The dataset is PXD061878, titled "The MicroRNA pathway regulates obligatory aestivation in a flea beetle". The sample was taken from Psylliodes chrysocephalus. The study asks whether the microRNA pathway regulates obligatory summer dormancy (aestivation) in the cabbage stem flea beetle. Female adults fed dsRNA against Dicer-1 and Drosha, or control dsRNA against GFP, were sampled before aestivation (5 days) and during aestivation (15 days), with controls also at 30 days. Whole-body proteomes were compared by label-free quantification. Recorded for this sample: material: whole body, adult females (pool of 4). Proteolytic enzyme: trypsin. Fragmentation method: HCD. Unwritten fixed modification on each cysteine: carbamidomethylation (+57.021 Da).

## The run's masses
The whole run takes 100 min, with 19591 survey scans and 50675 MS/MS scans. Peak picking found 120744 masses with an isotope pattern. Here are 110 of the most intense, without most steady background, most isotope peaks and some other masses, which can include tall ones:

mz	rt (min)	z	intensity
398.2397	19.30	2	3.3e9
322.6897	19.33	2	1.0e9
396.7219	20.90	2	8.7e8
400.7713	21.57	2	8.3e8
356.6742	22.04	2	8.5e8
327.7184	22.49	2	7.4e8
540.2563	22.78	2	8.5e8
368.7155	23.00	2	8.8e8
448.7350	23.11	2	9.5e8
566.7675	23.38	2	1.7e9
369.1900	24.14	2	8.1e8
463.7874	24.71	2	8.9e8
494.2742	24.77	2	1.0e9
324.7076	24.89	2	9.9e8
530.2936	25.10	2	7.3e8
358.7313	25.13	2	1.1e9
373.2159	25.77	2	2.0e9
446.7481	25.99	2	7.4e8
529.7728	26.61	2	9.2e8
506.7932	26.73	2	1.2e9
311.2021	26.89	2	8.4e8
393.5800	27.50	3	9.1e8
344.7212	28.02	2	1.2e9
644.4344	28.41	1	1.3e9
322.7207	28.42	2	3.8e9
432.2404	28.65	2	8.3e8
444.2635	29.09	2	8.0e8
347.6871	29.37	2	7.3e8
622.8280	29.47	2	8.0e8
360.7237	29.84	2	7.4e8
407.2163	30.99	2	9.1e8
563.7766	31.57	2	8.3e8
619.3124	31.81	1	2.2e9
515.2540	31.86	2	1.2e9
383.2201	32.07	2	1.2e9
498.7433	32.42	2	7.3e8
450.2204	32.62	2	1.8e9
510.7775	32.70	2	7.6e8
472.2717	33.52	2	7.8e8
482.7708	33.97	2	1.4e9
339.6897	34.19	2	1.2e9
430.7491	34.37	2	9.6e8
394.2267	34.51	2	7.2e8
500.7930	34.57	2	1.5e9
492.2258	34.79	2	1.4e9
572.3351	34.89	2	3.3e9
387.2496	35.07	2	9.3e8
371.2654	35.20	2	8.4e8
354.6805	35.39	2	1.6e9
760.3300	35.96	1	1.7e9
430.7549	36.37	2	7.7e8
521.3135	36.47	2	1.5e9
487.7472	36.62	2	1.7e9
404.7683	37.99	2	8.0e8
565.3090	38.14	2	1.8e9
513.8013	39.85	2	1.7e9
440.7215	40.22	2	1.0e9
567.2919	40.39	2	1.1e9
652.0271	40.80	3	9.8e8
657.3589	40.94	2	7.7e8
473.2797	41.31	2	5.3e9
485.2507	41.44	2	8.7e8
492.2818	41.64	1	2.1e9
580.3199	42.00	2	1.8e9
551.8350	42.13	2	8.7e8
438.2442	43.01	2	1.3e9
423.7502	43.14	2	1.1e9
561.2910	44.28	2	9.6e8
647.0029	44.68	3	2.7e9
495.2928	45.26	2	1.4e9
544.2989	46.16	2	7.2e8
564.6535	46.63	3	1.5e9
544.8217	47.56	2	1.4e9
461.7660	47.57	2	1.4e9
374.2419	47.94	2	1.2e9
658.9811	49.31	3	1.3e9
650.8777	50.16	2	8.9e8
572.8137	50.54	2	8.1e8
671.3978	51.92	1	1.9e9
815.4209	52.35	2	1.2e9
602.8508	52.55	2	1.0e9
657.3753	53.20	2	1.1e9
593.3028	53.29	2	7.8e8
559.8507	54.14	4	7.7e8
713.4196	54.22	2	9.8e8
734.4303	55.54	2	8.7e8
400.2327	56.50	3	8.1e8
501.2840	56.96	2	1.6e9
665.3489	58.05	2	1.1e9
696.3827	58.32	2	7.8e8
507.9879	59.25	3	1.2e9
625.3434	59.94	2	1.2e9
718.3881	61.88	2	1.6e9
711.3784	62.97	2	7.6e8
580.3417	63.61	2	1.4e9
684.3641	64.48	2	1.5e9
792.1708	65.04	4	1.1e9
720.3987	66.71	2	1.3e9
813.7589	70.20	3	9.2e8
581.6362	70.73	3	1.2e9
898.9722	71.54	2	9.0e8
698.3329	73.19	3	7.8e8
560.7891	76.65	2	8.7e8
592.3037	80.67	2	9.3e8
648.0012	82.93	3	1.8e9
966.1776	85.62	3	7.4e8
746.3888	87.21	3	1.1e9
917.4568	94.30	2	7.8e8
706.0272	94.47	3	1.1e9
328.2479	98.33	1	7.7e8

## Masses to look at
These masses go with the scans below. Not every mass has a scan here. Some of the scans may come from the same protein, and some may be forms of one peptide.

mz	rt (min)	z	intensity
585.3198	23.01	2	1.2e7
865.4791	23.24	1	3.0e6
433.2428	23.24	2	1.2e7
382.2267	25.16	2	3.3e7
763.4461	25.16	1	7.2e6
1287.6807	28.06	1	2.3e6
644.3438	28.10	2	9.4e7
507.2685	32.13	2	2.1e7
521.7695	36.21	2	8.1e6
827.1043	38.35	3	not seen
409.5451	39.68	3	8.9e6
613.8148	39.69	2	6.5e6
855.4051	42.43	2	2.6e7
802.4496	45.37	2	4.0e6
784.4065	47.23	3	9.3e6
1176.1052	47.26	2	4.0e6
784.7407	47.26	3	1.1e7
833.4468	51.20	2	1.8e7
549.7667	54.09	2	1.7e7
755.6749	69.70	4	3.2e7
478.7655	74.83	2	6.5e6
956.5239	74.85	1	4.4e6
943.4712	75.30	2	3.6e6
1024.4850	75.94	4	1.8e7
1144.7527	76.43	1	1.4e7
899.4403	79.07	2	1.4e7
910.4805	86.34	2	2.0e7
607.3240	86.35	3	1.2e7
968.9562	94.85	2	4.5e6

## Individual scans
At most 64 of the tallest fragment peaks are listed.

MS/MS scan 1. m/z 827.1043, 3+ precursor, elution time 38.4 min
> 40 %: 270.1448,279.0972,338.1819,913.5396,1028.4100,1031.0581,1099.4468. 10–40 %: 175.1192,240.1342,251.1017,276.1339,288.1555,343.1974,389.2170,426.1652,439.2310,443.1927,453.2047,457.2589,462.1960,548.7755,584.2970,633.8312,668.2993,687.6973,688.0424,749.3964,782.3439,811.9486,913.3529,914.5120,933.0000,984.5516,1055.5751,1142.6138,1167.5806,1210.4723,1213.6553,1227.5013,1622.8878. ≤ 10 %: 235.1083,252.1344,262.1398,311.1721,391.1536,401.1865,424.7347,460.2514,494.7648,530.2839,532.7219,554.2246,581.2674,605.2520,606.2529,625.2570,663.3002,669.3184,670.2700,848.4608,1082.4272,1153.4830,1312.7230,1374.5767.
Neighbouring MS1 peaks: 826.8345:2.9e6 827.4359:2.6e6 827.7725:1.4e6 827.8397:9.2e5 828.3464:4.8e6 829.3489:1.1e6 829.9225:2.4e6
Proposed sequence: LSSMPVGGGAPAAAVASAAPAAAAEQKK
Confidence in the match: strong, 90%
Ions assigned: 1031.06: y24 2+, 270.14: b3-H2O, 984.55: y10, 1213.66: y13, 1142.61: y12, 288.16: b3, 457.26: y9 2+, 933.00: y22 2+, 1167.58: b14, 811.95: y18 2+, 439.23: PVGGGA internal, 1622.89: y18, 240.13: APA internal, 401.19: b4-H2O, 311.17: PVGG internal, 1312.72: y14

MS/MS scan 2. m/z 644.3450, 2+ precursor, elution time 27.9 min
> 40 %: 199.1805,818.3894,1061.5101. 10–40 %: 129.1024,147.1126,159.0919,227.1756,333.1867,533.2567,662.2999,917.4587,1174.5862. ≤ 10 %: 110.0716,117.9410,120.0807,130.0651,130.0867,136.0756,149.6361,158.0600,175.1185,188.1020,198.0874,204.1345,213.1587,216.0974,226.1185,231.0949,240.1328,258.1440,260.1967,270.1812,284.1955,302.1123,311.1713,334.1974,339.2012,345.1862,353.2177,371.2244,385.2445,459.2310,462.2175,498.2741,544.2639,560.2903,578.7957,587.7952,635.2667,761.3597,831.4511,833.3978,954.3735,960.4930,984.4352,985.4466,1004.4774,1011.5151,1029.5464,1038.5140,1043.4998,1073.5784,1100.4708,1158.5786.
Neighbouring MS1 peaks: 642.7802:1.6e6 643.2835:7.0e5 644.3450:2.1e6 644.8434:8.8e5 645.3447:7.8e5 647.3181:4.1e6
Proposed sequence: ILGSVGVEAEGEK
Confidence in the match: very strong, 99%
Ions assigned: 199.18: a2, 1061.51: y11, 818.39: y8, 129.10: y1-H2O, 227.18: b2, 917.46: y9, 147.11: y1, 533.26: y5, 1174.59: y12, 662.30: y6, 353.22: b4-H2O, 284.20: b3, 371.22: b4, 1004.48: y10, 761.36: y7, 258.14: y2-H2O, 130.09: y1-NH3, 587.80: y12 2+, 462.22: y4, 1043.50: y11-H2O, 578.80: y12-H2O 2+, 459.23: y9 2+

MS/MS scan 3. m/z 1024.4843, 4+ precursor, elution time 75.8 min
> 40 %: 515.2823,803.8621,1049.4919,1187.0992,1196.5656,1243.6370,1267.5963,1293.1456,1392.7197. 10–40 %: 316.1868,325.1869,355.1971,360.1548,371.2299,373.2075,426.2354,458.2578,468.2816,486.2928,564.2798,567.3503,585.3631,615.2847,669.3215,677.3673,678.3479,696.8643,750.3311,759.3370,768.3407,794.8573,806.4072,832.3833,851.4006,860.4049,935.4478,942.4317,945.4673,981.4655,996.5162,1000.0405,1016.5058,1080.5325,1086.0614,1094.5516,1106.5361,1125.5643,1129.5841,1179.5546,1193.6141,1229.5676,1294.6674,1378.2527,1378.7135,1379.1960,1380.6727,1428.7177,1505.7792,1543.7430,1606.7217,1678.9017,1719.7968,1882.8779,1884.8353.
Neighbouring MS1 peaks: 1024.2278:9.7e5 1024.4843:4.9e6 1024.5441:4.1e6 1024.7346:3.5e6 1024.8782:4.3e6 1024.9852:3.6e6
Proposed sequence: not identified
A peptide near this m/z would explain some peaks: TLTGIVIDSGDGVTHVIPVAEGYVIGSCIK (3+, m/z 1024.21): 316.19: b3, 373.21: b4, 486.29: b5, 564.28: y5, 585.36: b6, 677.37: y6, 996.52: y9, 1125.56: y10, 1392.72: y13, 1678.90: b17

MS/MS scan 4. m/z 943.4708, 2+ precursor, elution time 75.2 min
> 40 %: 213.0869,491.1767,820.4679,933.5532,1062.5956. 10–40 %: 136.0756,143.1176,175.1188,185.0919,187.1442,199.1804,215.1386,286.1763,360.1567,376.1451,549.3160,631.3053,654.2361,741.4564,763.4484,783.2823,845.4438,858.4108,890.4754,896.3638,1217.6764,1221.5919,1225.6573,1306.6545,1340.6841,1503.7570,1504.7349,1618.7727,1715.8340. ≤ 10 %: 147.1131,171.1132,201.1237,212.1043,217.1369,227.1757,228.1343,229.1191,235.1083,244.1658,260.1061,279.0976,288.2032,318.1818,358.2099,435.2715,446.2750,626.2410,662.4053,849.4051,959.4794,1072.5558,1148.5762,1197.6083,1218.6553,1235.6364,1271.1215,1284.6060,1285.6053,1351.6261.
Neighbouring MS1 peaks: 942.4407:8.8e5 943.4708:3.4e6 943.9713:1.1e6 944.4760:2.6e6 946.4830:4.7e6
Proposed sequence: GIPDYDYEIGTLNFIR
Confidence in the match: very strong, 99%
Ions assigned: 820.47: y7, 491.18: PDYD internal, 213.09: PD internal, 933.55: y8, 1062.60: y9, 1225.66: y10, 1340.68: y11, 858.41: y14 2+, 783.28: PDYDYE internal, 143.12: a2, 136.08: imm. Y, 175.12: y1, 187.14: TL-CO internal, 1503.76: y12, 549.32: y4, 763.45: y6, 185.09: PD-CO internal, 215.14: TL internal, 1618.77: y13, 1715.83: y14, 662.41: y5, 288.20: y2, 849.41: y14-H2O 2+, 435.27: y3, 171.11: b2, 279.10: DY internal, 228.13: LN internal

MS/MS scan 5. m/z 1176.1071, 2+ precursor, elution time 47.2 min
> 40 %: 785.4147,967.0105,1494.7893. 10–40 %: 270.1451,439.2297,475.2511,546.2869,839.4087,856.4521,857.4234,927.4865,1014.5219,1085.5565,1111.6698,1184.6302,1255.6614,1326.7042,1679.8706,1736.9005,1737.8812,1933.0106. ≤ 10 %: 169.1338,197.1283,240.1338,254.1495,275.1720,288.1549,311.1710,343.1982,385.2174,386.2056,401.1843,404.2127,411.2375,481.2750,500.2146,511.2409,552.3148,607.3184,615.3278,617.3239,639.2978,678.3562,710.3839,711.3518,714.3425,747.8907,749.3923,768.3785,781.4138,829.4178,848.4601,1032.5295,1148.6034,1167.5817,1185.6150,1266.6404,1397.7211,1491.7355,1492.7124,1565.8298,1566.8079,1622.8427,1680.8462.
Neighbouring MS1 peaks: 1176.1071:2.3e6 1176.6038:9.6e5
Against scan 1, this peptide measures about 128.09 Da lighter. Recurring here: that scan's b3 and b14. Moved by the same mass: scan 1's y10 to 856.45 (y9 here), y12 to 1014.52 (y11 here), y13 to 1085.56 (y12 here), y14 to 1184.63 (y13 here), y18 to 1494.79 (y17 here).
Proposed sequence: LSSMPVGGGAPAAAVASAAPAAAAEQK
Confidence in the match: very strong, 99%
Ions assigned: 1494.79: y17, 785.41: y8, 967.01: y23 2+, 1085.56: y12, 439.23: PVGGGA internal, 856.45: y9, 1014.52: y11, 857.42: b10, 1736.90: y21, 1255.66: y14, 839.41: b10-H2O, 1184.63: y13, 270.15: b3-H2O, 1933.01: y23, 1326.70: y15, 546.29: y5, 475.25: y4, 1679.87: y20, 927.49: y10, 1622.84: y19, 288.15: b3, 617.32: y6, 1565.83: y18, 311.17: PVGG internal, 1566.81: b19, 1167.58: b14, 275.17: y2, 1032.53: y24 2+, 404.21: y3, 481.28: PAAAVA internal, 401.18: b4-H2O, 240.13: APA internal, 169.13: PV-CO internal, 829.42: a10, 254.15: PVG internal, 1266.64: b15, 711.35: b8-H2O, 197.13: PV internal, 747.89: y17 2+, 386.21: y3-H2O

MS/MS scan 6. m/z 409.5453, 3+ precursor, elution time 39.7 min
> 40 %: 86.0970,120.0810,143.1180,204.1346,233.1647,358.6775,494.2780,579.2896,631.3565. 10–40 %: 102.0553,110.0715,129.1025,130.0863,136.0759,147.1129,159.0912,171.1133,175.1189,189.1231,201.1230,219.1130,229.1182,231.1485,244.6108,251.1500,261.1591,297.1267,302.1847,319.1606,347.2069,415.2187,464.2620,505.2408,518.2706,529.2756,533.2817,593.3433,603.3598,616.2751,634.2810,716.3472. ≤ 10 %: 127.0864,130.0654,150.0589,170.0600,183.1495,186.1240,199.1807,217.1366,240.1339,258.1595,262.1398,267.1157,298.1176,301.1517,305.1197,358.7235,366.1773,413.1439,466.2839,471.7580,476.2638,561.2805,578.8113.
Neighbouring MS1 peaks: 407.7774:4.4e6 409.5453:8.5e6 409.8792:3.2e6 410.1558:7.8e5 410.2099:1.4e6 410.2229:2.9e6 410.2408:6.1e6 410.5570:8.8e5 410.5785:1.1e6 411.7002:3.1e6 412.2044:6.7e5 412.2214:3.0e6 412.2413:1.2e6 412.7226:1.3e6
Proposed sequence: KFAFVEWDGK
Confidence in the match: very strong, 99%
Ions assigned: 120.08: imm. F, 204.13: y2, 494.28: b4, 102.06: imm. E, 505.24: y4, 319.16: y3, 129.10: y1-H2O, 147.11: y1, 616.28: y5-H2O, 159.09: imm. W, 634.28: y5, 593.34: b5, 130.09: y1-NH3, 347.21: b3, 244.61: y4-NH3 2+, 466.28: a4, 186.12: y2-H2O, 476.26: b4-H2O, 258.16: b2-H2O, 301.15: y3-H2O

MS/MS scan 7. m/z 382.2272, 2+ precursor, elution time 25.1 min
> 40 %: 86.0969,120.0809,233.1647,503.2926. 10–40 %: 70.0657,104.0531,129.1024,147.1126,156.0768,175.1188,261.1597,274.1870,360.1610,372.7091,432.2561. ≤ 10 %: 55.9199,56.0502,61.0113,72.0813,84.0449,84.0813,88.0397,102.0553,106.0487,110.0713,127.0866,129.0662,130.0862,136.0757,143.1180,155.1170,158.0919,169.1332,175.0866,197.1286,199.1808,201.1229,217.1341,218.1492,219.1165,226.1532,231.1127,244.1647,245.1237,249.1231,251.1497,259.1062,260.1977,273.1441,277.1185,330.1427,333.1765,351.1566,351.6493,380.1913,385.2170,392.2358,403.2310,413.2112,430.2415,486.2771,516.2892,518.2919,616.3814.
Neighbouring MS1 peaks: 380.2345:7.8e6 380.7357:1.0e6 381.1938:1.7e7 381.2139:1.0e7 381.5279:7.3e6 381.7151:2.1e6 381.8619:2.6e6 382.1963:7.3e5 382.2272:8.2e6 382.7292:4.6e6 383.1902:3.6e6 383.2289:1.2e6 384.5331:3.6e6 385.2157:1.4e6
Proposed sequence: FIAGISR
Confidence in the match: strong, 90%
Ions assigned: 120.08: imm. F, 233.16: a2, 503.29: y5, 86.10: imm. L/I, 261.16: b2, 175.12: y1, 432.26: y4, 245.12: y2-NH3, 201.12: IS internal, 616.38: y6, 158.09: y1-NH3, 129.07: AG internal

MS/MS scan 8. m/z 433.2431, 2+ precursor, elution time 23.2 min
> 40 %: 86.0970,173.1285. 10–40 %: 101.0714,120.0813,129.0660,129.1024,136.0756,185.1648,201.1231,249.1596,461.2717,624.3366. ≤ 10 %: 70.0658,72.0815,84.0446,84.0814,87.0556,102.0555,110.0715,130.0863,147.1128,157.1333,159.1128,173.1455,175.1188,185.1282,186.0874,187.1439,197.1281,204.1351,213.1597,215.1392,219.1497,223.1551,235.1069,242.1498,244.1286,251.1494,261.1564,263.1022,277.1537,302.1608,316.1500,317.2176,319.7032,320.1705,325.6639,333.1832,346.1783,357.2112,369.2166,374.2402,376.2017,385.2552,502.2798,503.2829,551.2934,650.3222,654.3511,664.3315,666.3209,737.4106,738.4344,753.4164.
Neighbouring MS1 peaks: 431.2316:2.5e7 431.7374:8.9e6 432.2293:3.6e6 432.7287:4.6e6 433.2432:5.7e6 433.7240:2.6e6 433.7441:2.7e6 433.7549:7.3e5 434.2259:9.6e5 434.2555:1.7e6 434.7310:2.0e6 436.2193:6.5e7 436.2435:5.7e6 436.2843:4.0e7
Proposed sequence: GALYSLNK
Confidence in the match: very strong, 99%
Ions assigned: 86.10: imm. L/I, 173.13: SL-CO internal, 461.27: y4, 101.07: a2, 136.08: imm. Y, 129.07: b2, 249.16: LY-CO internal, 624.34: y5, 129.10: y1-H2O, 201.12: SL internal, 242.15: b3, 147.11: y1, 261.16: y2, 157.13: AL-CO internal, 130.09: y1-NH3, 84.08: imm. K-NH3, 374.24: y3, 244.13: y2-NH3, 185.13: AL internal, 369.22: y6 2+, 357.21: y3-NH3, 87.06: imm. N, 277.15: LY internal

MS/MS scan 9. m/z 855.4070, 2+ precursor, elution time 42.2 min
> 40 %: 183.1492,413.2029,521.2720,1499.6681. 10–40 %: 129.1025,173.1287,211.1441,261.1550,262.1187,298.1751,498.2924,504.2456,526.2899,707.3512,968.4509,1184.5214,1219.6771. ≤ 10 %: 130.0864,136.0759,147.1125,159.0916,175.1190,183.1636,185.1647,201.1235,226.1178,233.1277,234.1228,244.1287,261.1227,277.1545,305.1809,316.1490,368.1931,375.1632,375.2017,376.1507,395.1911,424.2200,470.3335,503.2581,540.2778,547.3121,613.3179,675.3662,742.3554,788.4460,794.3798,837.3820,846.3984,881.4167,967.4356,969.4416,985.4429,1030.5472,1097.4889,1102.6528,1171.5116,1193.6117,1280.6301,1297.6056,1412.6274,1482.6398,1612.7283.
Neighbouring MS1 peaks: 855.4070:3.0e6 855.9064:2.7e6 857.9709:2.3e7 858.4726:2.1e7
Proposed sequence: not identified

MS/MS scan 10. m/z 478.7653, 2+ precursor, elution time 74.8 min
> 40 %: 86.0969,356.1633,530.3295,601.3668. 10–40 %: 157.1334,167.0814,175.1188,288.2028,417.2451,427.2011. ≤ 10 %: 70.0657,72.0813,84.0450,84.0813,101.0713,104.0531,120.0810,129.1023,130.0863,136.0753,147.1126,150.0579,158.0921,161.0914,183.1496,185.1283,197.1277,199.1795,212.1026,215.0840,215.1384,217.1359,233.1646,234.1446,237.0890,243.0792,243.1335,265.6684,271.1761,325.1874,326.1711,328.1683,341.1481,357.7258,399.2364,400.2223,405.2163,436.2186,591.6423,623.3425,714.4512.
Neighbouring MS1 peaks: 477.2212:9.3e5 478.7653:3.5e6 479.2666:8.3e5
Proposed sequence: [Gln->pyro-Glu]-QMLALELR
Confidence in the match: very strong, 99%
Ions assigned: 86.10: imm. L/I, 530.33: y4, 356.16: b3, 601.37: y5, 417.25: y3, 288.20: y2, 427.20: b4, 175.12: y1, 157.13: LA-CO internal, 185.13: LA internal, 328.17: a3, 714.45: y6, 104.05: imm. M, 243.08: b2, 215.08: a2, 84.05: a1, 243.13: LE internal, 271.18: y2-NH3, 215.14: LE-CO internal, 101.07: imm. Q, 158.09: y1-NH3, 265.67: y4 2+, 400.22: y3-NH3, 399.24: y3-H2O, 357.73: y6 2+

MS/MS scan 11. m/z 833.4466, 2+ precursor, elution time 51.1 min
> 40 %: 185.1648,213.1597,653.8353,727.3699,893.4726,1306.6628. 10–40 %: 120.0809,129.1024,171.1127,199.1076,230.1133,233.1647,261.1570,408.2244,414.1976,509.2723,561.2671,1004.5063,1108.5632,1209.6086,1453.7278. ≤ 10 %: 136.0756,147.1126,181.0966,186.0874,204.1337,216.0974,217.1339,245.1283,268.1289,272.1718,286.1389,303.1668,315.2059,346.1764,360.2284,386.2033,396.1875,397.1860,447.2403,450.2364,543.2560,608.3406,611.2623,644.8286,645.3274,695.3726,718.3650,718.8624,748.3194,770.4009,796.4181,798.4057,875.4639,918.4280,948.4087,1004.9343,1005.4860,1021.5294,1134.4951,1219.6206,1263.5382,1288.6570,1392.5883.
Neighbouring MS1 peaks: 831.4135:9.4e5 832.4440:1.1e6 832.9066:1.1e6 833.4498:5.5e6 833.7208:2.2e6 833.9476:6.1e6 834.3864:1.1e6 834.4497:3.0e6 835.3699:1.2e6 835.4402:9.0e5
Proposed sequence: IVFPTSQPTSVTFGGK
Confidence in the match: very strong, 99%
Ions assigned: 893.47: y9, 213.16: b2, 653.84: y13 2+, 727.37: y14 2+, 1306.66: y13, 185.16: a2, 120.08: imm. F, 414.20: PTSQ internal, 1108.56: y11, 261.16: y3, 509.27: y5, 199.11: PT internal, 1209.61: y12, 171.11: PT-CO internal, 1453.73: y14, 408.22: y4, 129.10: y1-H2O, 1004.51: y10-NH3, 360.23: b3, 1021.53: y10, 217.13: FP-CO internal, 346.18: FPT internal, 268.13: PTS-H2O internal, 245.13: FP internal, 695.37: y7, 645.33: y13-NH3 2+, 718.86: y14-NH3 2+, 718.37: y14-H2O 2+, 447.24: y9 2+, 286.14: PTS internal, 644.83: y13-H2O 2+, 204.13: y2, 147.11: y1, 608.34: y6, 875.46: y9-H2O, 1288.66: y13-H2O, 216.10: SQ internal, 796.42: y8, 181.10: PT-H2O internal
Likely co-fragmented peptide: FITQIESSTVEESEAVHFECR (3+, m/z 833.39): 611.26: y4, 748.32: y5, 918.43: y7, 1134.50: y9, 1263.54: y10, 1392.59: y11

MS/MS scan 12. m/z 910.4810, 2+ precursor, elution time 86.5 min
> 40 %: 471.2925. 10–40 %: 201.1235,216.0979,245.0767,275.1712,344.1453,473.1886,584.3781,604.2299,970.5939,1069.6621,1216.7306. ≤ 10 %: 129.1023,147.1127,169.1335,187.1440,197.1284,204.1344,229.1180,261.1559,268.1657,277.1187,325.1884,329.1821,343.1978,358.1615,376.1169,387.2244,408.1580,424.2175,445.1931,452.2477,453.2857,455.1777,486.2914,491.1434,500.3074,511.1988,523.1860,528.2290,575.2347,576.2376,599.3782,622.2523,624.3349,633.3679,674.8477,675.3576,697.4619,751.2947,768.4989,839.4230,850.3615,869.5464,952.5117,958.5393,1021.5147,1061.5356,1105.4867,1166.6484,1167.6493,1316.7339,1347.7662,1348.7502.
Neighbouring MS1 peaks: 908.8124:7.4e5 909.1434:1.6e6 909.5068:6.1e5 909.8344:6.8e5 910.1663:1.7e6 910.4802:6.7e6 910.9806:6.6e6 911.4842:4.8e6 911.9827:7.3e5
Proposed sequence: DLDEMFVTTALIPVAGK
Confidence in the match: very strong, 99%
Ions assigned: 471.29: y5, 970.59: y10, 473.19: b4, 275.17: y3, 1069.66: y11, 344.15: b3, 245.08: DE internal, 584.38: y6, 201.12: a2, 604.23: b5, 1216.73: y12, 869.55: y9, 376.12: DEM internal, 229.12: b2, 768.50: y8, 751.29: b6, 204.13: y2, 697.46: y7, 387.22: TTAL internal, 268.17: PVA internal, 850.36: b7, 129.10: y1-H2O, 523.19: DEMF internal, 445.19: a4, 197.13: PV internal, 1105.49: b10-H2O, 1347.77: y13, 358.16: LDE internal, 325.19: PVAG internal, 169.13: PV-CO internal, 147.11: y1, 408.16: EMF internal, 576.24: a5, 455.18: b4-H2O
Likely co-fragmented peptide: TNLPPEKVPWDALVTLLSQSIYGGK (3+, m/z 909.49): 216.10: b2, 261.16: y3, 329.18: b3, 424.22: y4, 624.33: y6, 839.42: y8, 952.51: y9, 1166.65: y11

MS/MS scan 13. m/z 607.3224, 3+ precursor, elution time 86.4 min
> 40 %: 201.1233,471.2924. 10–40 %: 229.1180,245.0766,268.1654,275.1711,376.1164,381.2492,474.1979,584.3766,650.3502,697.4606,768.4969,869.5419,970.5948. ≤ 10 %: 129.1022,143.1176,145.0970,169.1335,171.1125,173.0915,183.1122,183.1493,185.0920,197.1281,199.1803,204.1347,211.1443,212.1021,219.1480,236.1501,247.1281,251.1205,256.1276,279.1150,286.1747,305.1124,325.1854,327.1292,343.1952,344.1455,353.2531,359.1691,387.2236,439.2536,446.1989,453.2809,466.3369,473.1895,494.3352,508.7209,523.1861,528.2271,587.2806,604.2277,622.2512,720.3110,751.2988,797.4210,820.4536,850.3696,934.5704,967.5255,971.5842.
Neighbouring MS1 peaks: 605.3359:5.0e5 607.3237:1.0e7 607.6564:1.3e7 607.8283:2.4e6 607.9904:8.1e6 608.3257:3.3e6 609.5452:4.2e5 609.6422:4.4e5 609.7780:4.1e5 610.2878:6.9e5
The same neutral mass as scan 12, in a different charge state and at about the same time. Recurring here: that scan's y2, y3, y5, y6, y7, y8, y9 and y10.
Proposed sequence: DLDEMFVTTALIPVAGK
Confidence in the match: very strong, 99%
Ions assigned: 471.29: y5, 201.12: a2, 275.17: y3, 584.38: y6, 697.46: y7, 229.12: b2, 245.08: DE internal, 768.50: y8, 376.12: DEM internal, 268.17: PVA internal, 381.25: IPVA internal, 970.59: y10, 869.54: y9, 344.15: b3, 751.30: b6, 523.19: DEMF internal, 604.23: b5, 473.19: b4, 204.13: y2, 197.13: PV internal, 211.14: IP internal, 183.15: IP-CO internal, 236.15: y5 2+, 850.37: b7, 169.13: PV-CO internal, 325.19: PVAG internal, 279.12: MF internal, 173.09: TA internal, 286.17: TAL internal, 143.12: VA-CO internal, 251.12: MF-CO internal, 129.10: y1-H2O, 145.10: TA-CO internal, 387.22: TTAL internal, 171.11: VA internal

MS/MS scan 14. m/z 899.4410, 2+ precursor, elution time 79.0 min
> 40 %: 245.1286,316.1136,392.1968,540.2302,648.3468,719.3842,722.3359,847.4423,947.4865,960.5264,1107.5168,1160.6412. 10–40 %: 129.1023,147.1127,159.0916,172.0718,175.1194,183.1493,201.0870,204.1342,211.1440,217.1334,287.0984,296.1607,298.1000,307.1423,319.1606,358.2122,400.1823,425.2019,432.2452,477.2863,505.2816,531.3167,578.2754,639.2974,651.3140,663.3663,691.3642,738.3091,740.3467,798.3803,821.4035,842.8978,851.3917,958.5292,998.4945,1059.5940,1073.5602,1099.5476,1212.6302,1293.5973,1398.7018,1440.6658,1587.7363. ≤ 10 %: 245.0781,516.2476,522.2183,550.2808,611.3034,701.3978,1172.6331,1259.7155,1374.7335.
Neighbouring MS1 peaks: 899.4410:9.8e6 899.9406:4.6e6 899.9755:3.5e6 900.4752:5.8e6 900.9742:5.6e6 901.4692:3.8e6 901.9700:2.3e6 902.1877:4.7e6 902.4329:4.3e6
Proposed sequence: NGDLWLTSIFGSTVCK
Confidence in the match: strong, 90%
Ions assigned: 287.10: b3, 159.09: imm. W, 1099.55: y10, 172.07: b2, 1212.63: y11, 798.38: y7, 129.10: y1-H2O, 400.18: b4, 998.49: y9, 307.14: y2, 1398.70: y12, 651.31: y6, 147.11: y1, 550.28: y10 2+

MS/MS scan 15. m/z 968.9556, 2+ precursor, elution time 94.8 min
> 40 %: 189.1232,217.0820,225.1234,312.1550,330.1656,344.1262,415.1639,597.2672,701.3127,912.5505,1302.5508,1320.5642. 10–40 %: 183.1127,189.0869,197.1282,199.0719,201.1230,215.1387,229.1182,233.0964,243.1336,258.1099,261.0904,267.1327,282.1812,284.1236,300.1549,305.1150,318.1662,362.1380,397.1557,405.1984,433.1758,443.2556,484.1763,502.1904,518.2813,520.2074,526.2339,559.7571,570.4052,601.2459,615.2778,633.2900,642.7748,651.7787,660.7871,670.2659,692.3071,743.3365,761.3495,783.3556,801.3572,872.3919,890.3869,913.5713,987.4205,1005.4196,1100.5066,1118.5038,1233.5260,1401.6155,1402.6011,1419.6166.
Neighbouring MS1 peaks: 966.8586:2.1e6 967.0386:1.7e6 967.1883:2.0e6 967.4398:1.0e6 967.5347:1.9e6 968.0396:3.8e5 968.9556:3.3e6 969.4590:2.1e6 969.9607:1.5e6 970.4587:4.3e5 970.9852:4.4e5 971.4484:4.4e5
Proposed sequence: EMTASLQEDLDSVLSELG
Confidence in the match: very strong, 99%
Ions assigned: 217.08: SE internal, 1302.55: b12-H2O, 189.12: y2, 330.17: LSE internal, 312.16: LSE-H2O internal, 415.16: b4-H2O, 1320.56: b12, 344.13: b3-H2O, 225.12: EL-H2O internal, 615.28: b6-H2O, 761.35: b7, 633.29: b6, 183.11: SL-H2O internal, 1233.53: b11, 1005.42: b9, 1401.62: b13-H2O, 199.07: SE-H2O internal, 261.09: b2, 201.12: SL internal, 300.15: y3-H2O, 362.14: b3, 743.34: b7-H2O, 405.20: y4, 520.21: b5, 233.10: a2, 1118.50: b10, 1402.60: b13-NH3, 890.39: b8, 258.11: QE internal, 318.17: y3, 433.18: b4, 189.09: SE-CO internal, 215.14: EL-CO internal, 243.13: EL internal, 518.28: y5, 229.12: DL internal

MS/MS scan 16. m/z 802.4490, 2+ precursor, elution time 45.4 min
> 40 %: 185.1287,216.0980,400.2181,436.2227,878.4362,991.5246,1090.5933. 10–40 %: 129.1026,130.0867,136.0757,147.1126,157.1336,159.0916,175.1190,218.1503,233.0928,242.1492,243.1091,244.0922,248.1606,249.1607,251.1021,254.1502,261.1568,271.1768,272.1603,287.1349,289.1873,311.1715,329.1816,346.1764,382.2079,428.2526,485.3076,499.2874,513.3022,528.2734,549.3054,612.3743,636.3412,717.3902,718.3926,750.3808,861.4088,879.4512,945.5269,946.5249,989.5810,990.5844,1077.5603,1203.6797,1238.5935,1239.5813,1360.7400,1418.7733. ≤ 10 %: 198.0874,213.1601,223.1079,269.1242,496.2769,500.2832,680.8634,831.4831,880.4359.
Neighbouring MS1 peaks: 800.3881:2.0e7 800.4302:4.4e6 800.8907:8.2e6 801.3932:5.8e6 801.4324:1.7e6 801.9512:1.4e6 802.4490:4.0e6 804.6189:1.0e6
Proposed sequence: unknown

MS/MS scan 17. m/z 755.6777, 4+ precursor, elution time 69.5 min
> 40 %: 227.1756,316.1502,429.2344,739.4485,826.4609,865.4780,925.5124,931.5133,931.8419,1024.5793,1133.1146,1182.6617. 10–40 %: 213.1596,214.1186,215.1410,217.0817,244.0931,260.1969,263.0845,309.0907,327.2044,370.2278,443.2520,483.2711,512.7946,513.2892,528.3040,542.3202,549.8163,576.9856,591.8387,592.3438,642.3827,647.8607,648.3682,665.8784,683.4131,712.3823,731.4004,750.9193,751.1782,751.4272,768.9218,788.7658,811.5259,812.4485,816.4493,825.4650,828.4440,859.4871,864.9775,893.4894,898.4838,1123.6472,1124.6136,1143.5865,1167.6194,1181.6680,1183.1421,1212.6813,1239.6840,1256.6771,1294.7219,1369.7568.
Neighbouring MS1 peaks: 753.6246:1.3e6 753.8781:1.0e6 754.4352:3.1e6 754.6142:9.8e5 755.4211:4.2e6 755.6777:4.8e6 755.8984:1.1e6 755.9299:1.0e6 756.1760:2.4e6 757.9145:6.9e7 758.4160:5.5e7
Proposed sequence: no reliable match

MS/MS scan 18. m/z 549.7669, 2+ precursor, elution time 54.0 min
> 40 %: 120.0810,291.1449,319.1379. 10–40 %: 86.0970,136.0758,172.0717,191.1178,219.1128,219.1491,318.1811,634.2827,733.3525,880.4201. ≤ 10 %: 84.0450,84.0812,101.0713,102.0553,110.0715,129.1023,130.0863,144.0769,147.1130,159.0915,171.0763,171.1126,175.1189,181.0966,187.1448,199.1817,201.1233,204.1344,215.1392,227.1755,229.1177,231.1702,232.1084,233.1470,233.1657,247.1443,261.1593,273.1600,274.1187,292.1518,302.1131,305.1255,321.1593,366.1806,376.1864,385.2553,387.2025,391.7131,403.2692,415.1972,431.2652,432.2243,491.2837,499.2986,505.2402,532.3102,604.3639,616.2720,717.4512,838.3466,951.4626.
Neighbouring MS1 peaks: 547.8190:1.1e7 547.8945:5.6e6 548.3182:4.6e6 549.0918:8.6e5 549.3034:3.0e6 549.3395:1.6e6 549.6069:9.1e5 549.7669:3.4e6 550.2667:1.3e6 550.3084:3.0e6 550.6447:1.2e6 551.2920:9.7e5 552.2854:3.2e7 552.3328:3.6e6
Against scan 6, this peptide measures about 128.09 Da lighter. The peaks in common include that scan's y1, y2, y4 and y5. Shifted by that mass: scan 6's b3 to 219.11 (b2 here), b4 to 366.18 (b3 here).
Proposed sequence: FAFVEWDGK
Confidence in the match: very strong, 99%
Ions assigned: 120.08: imm. F, 318.18: AFV internal, 191.12: a2, 219.11: b2, 634.28: y5, 880.42: y7, 733.35: y6, 129.10: y1-H2O, 505.24: y4, 204.13: y2, 366.18: b3, 147.11: y1, 951.46: y8, 84.08: imm. K-NH3, 616.27: y5-H2O, 159.09: imm. W, 376.19: FVE internal, 415.20: VEW internal, 102.06: imm. E, 84.05: imm. E-H2O, 130.09: y1-NH3

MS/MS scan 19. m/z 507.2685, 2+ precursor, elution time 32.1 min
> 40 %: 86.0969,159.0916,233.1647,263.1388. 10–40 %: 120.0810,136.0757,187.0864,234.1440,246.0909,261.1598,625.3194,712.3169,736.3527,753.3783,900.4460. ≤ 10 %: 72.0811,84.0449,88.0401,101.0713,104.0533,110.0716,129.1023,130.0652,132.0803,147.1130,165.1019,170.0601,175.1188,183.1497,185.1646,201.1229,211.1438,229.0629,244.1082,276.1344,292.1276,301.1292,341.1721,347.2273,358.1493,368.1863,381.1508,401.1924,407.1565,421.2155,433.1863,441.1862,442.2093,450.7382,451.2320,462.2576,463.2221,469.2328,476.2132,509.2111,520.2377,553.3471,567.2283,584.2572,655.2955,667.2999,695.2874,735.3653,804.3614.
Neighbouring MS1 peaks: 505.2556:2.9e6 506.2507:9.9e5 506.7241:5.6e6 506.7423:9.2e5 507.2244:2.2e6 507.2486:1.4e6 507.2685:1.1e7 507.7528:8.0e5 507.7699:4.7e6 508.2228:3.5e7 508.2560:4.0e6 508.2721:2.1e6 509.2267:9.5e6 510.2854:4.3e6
Proposed sequence: IFQYDISK
Confidence in the match: very strong, 99%
Ions assigned: 86.10: imm. L/I, 233.16: a2, 120.08: imm. F, 753.38: y6, 900.45: y7, 625.32: y5, 136.08: imm. Y, 736.35: y6-NH3, 261.16: b2, 234.14: y2, 101.07: imm. Q, 276.13: FQ internal, 347.23: y3, 462.26: y4, 735.37: y6-H2O, 147.11: y1, 407.16: QYD internal, 129.10: y1-H2O, 88.04: imm. D, 368.19: y6-H2O 2+, 442.21: y7-NH3 2+, 201.12: IS internal, 520.24: QYDI internal, 84.04: imm. Q-NH3, 292.13: QY internal

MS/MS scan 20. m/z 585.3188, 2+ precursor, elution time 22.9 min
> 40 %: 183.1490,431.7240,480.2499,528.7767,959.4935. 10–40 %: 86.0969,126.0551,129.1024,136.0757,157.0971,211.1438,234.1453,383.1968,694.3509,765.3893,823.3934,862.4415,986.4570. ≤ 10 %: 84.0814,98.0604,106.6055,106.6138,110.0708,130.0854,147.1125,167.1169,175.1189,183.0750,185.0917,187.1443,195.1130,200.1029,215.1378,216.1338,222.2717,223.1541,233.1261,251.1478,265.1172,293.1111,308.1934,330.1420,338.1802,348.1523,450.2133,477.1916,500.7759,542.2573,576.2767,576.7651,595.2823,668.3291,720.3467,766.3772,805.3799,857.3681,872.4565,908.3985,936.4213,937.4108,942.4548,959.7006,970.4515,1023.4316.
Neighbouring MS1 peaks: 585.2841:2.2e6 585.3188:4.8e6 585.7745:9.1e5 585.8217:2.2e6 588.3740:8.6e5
Proposed sequence: IPPPPAGTTYR
Confidence in the match: very strong, 99%
Ions assigned: 528.78: y10 2+, 959.49: y9, 431.72: y8 2+, 480.25: y9 2+, 183.15: a2, 211.14: b2, 862.44: y8, 86.10: imm. L/I, 765.39: y7, 136.08: imm. Y, 383.20: y7 2+, 195.11: PP internal, 175.12: y1, 167.12: PP-CO internal, 308.19: b3, 265.12: TY internal, 668.33: y6, 338.18: y2

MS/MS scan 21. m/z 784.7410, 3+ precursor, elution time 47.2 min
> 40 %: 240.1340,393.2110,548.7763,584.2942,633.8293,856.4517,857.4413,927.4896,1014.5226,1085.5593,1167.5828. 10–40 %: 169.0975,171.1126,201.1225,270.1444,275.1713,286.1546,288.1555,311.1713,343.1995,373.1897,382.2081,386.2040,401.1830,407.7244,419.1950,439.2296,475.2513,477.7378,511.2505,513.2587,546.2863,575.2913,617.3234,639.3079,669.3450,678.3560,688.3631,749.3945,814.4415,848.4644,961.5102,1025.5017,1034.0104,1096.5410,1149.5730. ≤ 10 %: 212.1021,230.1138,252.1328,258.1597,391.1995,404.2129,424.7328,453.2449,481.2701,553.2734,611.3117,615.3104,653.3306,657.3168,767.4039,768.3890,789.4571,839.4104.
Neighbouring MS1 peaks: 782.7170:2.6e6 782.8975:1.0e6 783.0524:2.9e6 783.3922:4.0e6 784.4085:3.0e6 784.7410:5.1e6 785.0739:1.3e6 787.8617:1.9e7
Proposed sequence: LSSMPVGGGAPAAAVASAAPAAAAEQK via the M+1 peak
Confidence in the match: very strong, 99%
Ions assigned: 856.45: y9, 1167.58: b14, 1014.52: y11, 240.13: APA internal, 1085.56: y12, 927.49: y10, 393.21: y8 2+, 311.17: PVGG internal, 270.14: b3-H2O, 1096.54: b13, 475.25: y4, 511.25: PAAAAE internal, 288.16: b3, 617.32: y6, 546.29: y5, 1025.50: b12, 382.21: PAAAA internal, 1149.57: b14-H2O, 419.20: b4, 439.23: PVGGGA internal, 688.36: y7, 401.18: b4-H2O, 386.20: y3-H2O, 169.10: AP internal, 171.11: AV internal, 275.17: y2, 201.12: b2, 615.31: b6, 230.11: ASA internal, 839.41: b10-H2O, 391.20: a4, 767.40: y8-H2O, 404.21: y3, 212.10: ASA-H2O internal, 768.39: y8-NH3

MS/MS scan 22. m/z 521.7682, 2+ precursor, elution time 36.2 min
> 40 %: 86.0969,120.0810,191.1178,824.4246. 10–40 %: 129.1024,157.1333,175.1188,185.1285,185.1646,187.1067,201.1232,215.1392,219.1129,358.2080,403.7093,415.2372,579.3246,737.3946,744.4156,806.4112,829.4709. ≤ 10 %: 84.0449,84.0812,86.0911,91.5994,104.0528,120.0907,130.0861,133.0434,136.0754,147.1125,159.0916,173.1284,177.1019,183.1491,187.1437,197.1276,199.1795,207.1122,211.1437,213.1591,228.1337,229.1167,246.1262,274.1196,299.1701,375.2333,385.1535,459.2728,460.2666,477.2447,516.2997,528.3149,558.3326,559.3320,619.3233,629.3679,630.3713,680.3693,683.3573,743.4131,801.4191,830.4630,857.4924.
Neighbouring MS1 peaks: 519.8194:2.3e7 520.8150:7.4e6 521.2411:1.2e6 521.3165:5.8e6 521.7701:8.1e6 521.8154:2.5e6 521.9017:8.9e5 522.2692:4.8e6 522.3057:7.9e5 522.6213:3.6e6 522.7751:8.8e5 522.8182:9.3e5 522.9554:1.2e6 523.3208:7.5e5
Proposed sequence: AFSGTGFSLR
Confidence in the match: very strong, 99%
Ions assigned: 191.12: a2, 120.08: imm. F, 86.10: imm. L/I, 824.42: y8, 219.11: b2, 358.21: y3-NH3, 737.39: y7, 579.32: y5, 201.12: SL internal, 175.12: y1, 403.71: y8-H2O 2+, 806.41: y8-H2O, 680.37: y6, 375.23: y3, 477.24: y9-H2O 2+, 173.13: SL-CO internal

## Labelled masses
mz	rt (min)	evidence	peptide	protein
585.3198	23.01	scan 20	IPPPPAGTTYR	SMP-30/Gluconolactonase/LRE-like region domain-containing protein (A0A9P0GCT3)
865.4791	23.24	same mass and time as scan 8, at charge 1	GALYSLNK	SMP-30/Gluconolactonase/LRE-like region domain-containing protein (A0A9P0GCT3)
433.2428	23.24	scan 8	GALYSLNK	SMP-30/Gluconolactonase/LRE-like region domain-containing protein (A0A9P0GCT3)
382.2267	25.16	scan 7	FIAGISR	SMP-30/Gluconolactonase/LRE-like region domain-containing protein (A0A9P0GCT3)
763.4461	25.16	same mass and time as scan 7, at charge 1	FIAGISR	SMP-30/Gluconolactonase/LRE-like region domain-containing protein (A0A9P0GCT3)
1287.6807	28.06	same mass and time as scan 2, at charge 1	ILGSVGVEAEGEK	Large ribosomal subunit protein P2 (A0A9P0GIB5)
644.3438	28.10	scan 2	ILGSVGVEAEGEK	Large ribosomal subunit protein P2 (A0A9P0GIB5)
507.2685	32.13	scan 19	IFQYDISK	SMP-30/Gluconolactonase/LRE-like region domain-containing protein (A0A9P0GCT3)
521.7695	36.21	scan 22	AFSGTGFSLR	Ubiquitin fusion degradation protein 1 homolog (A0A9P0GBU5)
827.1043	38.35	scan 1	LSSMPVGGGAPAAAVASAAPAAAAEQKK	Large ribosomal subunit protein P2 (A0A9P0GIB5)
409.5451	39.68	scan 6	KFAFVEWDGK	SMP-30/Gluconolactonase/LRE-like region domain-containing protein (A0A9P0GCT3)
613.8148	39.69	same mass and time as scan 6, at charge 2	KFAFVEWDGK	SMP-30/Gluconolactonase/LRE-like region domain-containing protein (A0A9P0GCT3)
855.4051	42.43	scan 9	no label	-
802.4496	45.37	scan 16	no label	-
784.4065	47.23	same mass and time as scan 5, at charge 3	LSSMPVGGGAPAAAVASAAPAAAAEQK	Large ribosomal subunit protein P2 (A0A9P0GIB5)
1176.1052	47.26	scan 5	LSSMPVGGGAPAAAVASAAPAAAAEQK	Large ribosomal subunit protein P2 (A0A9P0GIB5)
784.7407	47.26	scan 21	LSSMPVGGGAPAAAVASAAPAAAAEQK via the M+1 peak	Large ribosomal subunit protein P2 (A0A9P0GIB5)
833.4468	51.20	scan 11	IVFPTSQPTSVTFGGK	SMP-30/Gluconolactonase/LRE-like region domain-containing protein (A0A9P0GCT3)
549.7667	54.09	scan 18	FAFVEWDGK	SMP-30/Gluconolactonase/LRE-like region domain-containing protein (A0A9P0GCT3)
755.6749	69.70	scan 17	no label	-
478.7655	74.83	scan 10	[Gln->pyro-Glu]-QMLALELR	WH2 domain-containing protein (A0A9P0G4A8)
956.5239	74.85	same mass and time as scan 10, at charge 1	[Gln->pyro-Glu]-QMLALELR	WH2 domain-containing protein (A0A9P0G4A8)
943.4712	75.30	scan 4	GIPDYDYEIGTLNFIR	Ubiquitin fusion degradation protein 1 homolog (A0A9P0GBU5)
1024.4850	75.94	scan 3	no label	-
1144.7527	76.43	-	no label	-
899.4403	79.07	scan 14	NGDLWLTSIFGSTVCK	SMP-30/Gluconolactonase/LRE-like region domain-containing protein (A0A9P0GCT3)
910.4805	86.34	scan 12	DLDEMFVTTALIPVAGK	SMP-30/Gluconolactonase/LRE-like region domain-containing protein (A0A9P0GCT3)
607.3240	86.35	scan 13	DLDEMFVTTALIPVAGK	SMP-30/Gluconolactonase/LRE-like region domain-containing protein (A0A9P0GCT3)
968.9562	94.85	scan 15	EMTASLQEDLDSVLSELG	WH2 domain-containing protein (A0A9P0G4A8)

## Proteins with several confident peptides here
- Scans 1, 2, 5 and 21: 3 peptides of Large ribosomal subunit protein P2 (PSYICH_LOCUS11894, A0A9P0GIB5). These scans cover residues 26-38 and 62-89 of its 113 residues.
- Scans 4 and 22: 2 peptides of Ubiquitin fusion degradation protein 1 homolog (PSYICH_LOCUS8255, A0A9P0GBU5). These scans cover residues 253-268 and 286-295 of its 298 residues.
- Scans 6, 7, 8, 11, 12, 13, 14, 18, 19 and 20: 9 peptides of SMP-30/Gluconolactonase/LRE-like region domain-containing protein (PSYICH_LOCUS5848, A0A9P0GCT3). These scans cover residues 11-27, 81-88, 123-130, 159-174 and 186-229 of its 245 residues.
- Scans 10 and 15: 2 peptides of WH2 domain-containing protein (PSYICH_LOCUS1287, A0A9P0G4A8). These scans cover residues 387-394 and 717-734 of its 734 residues.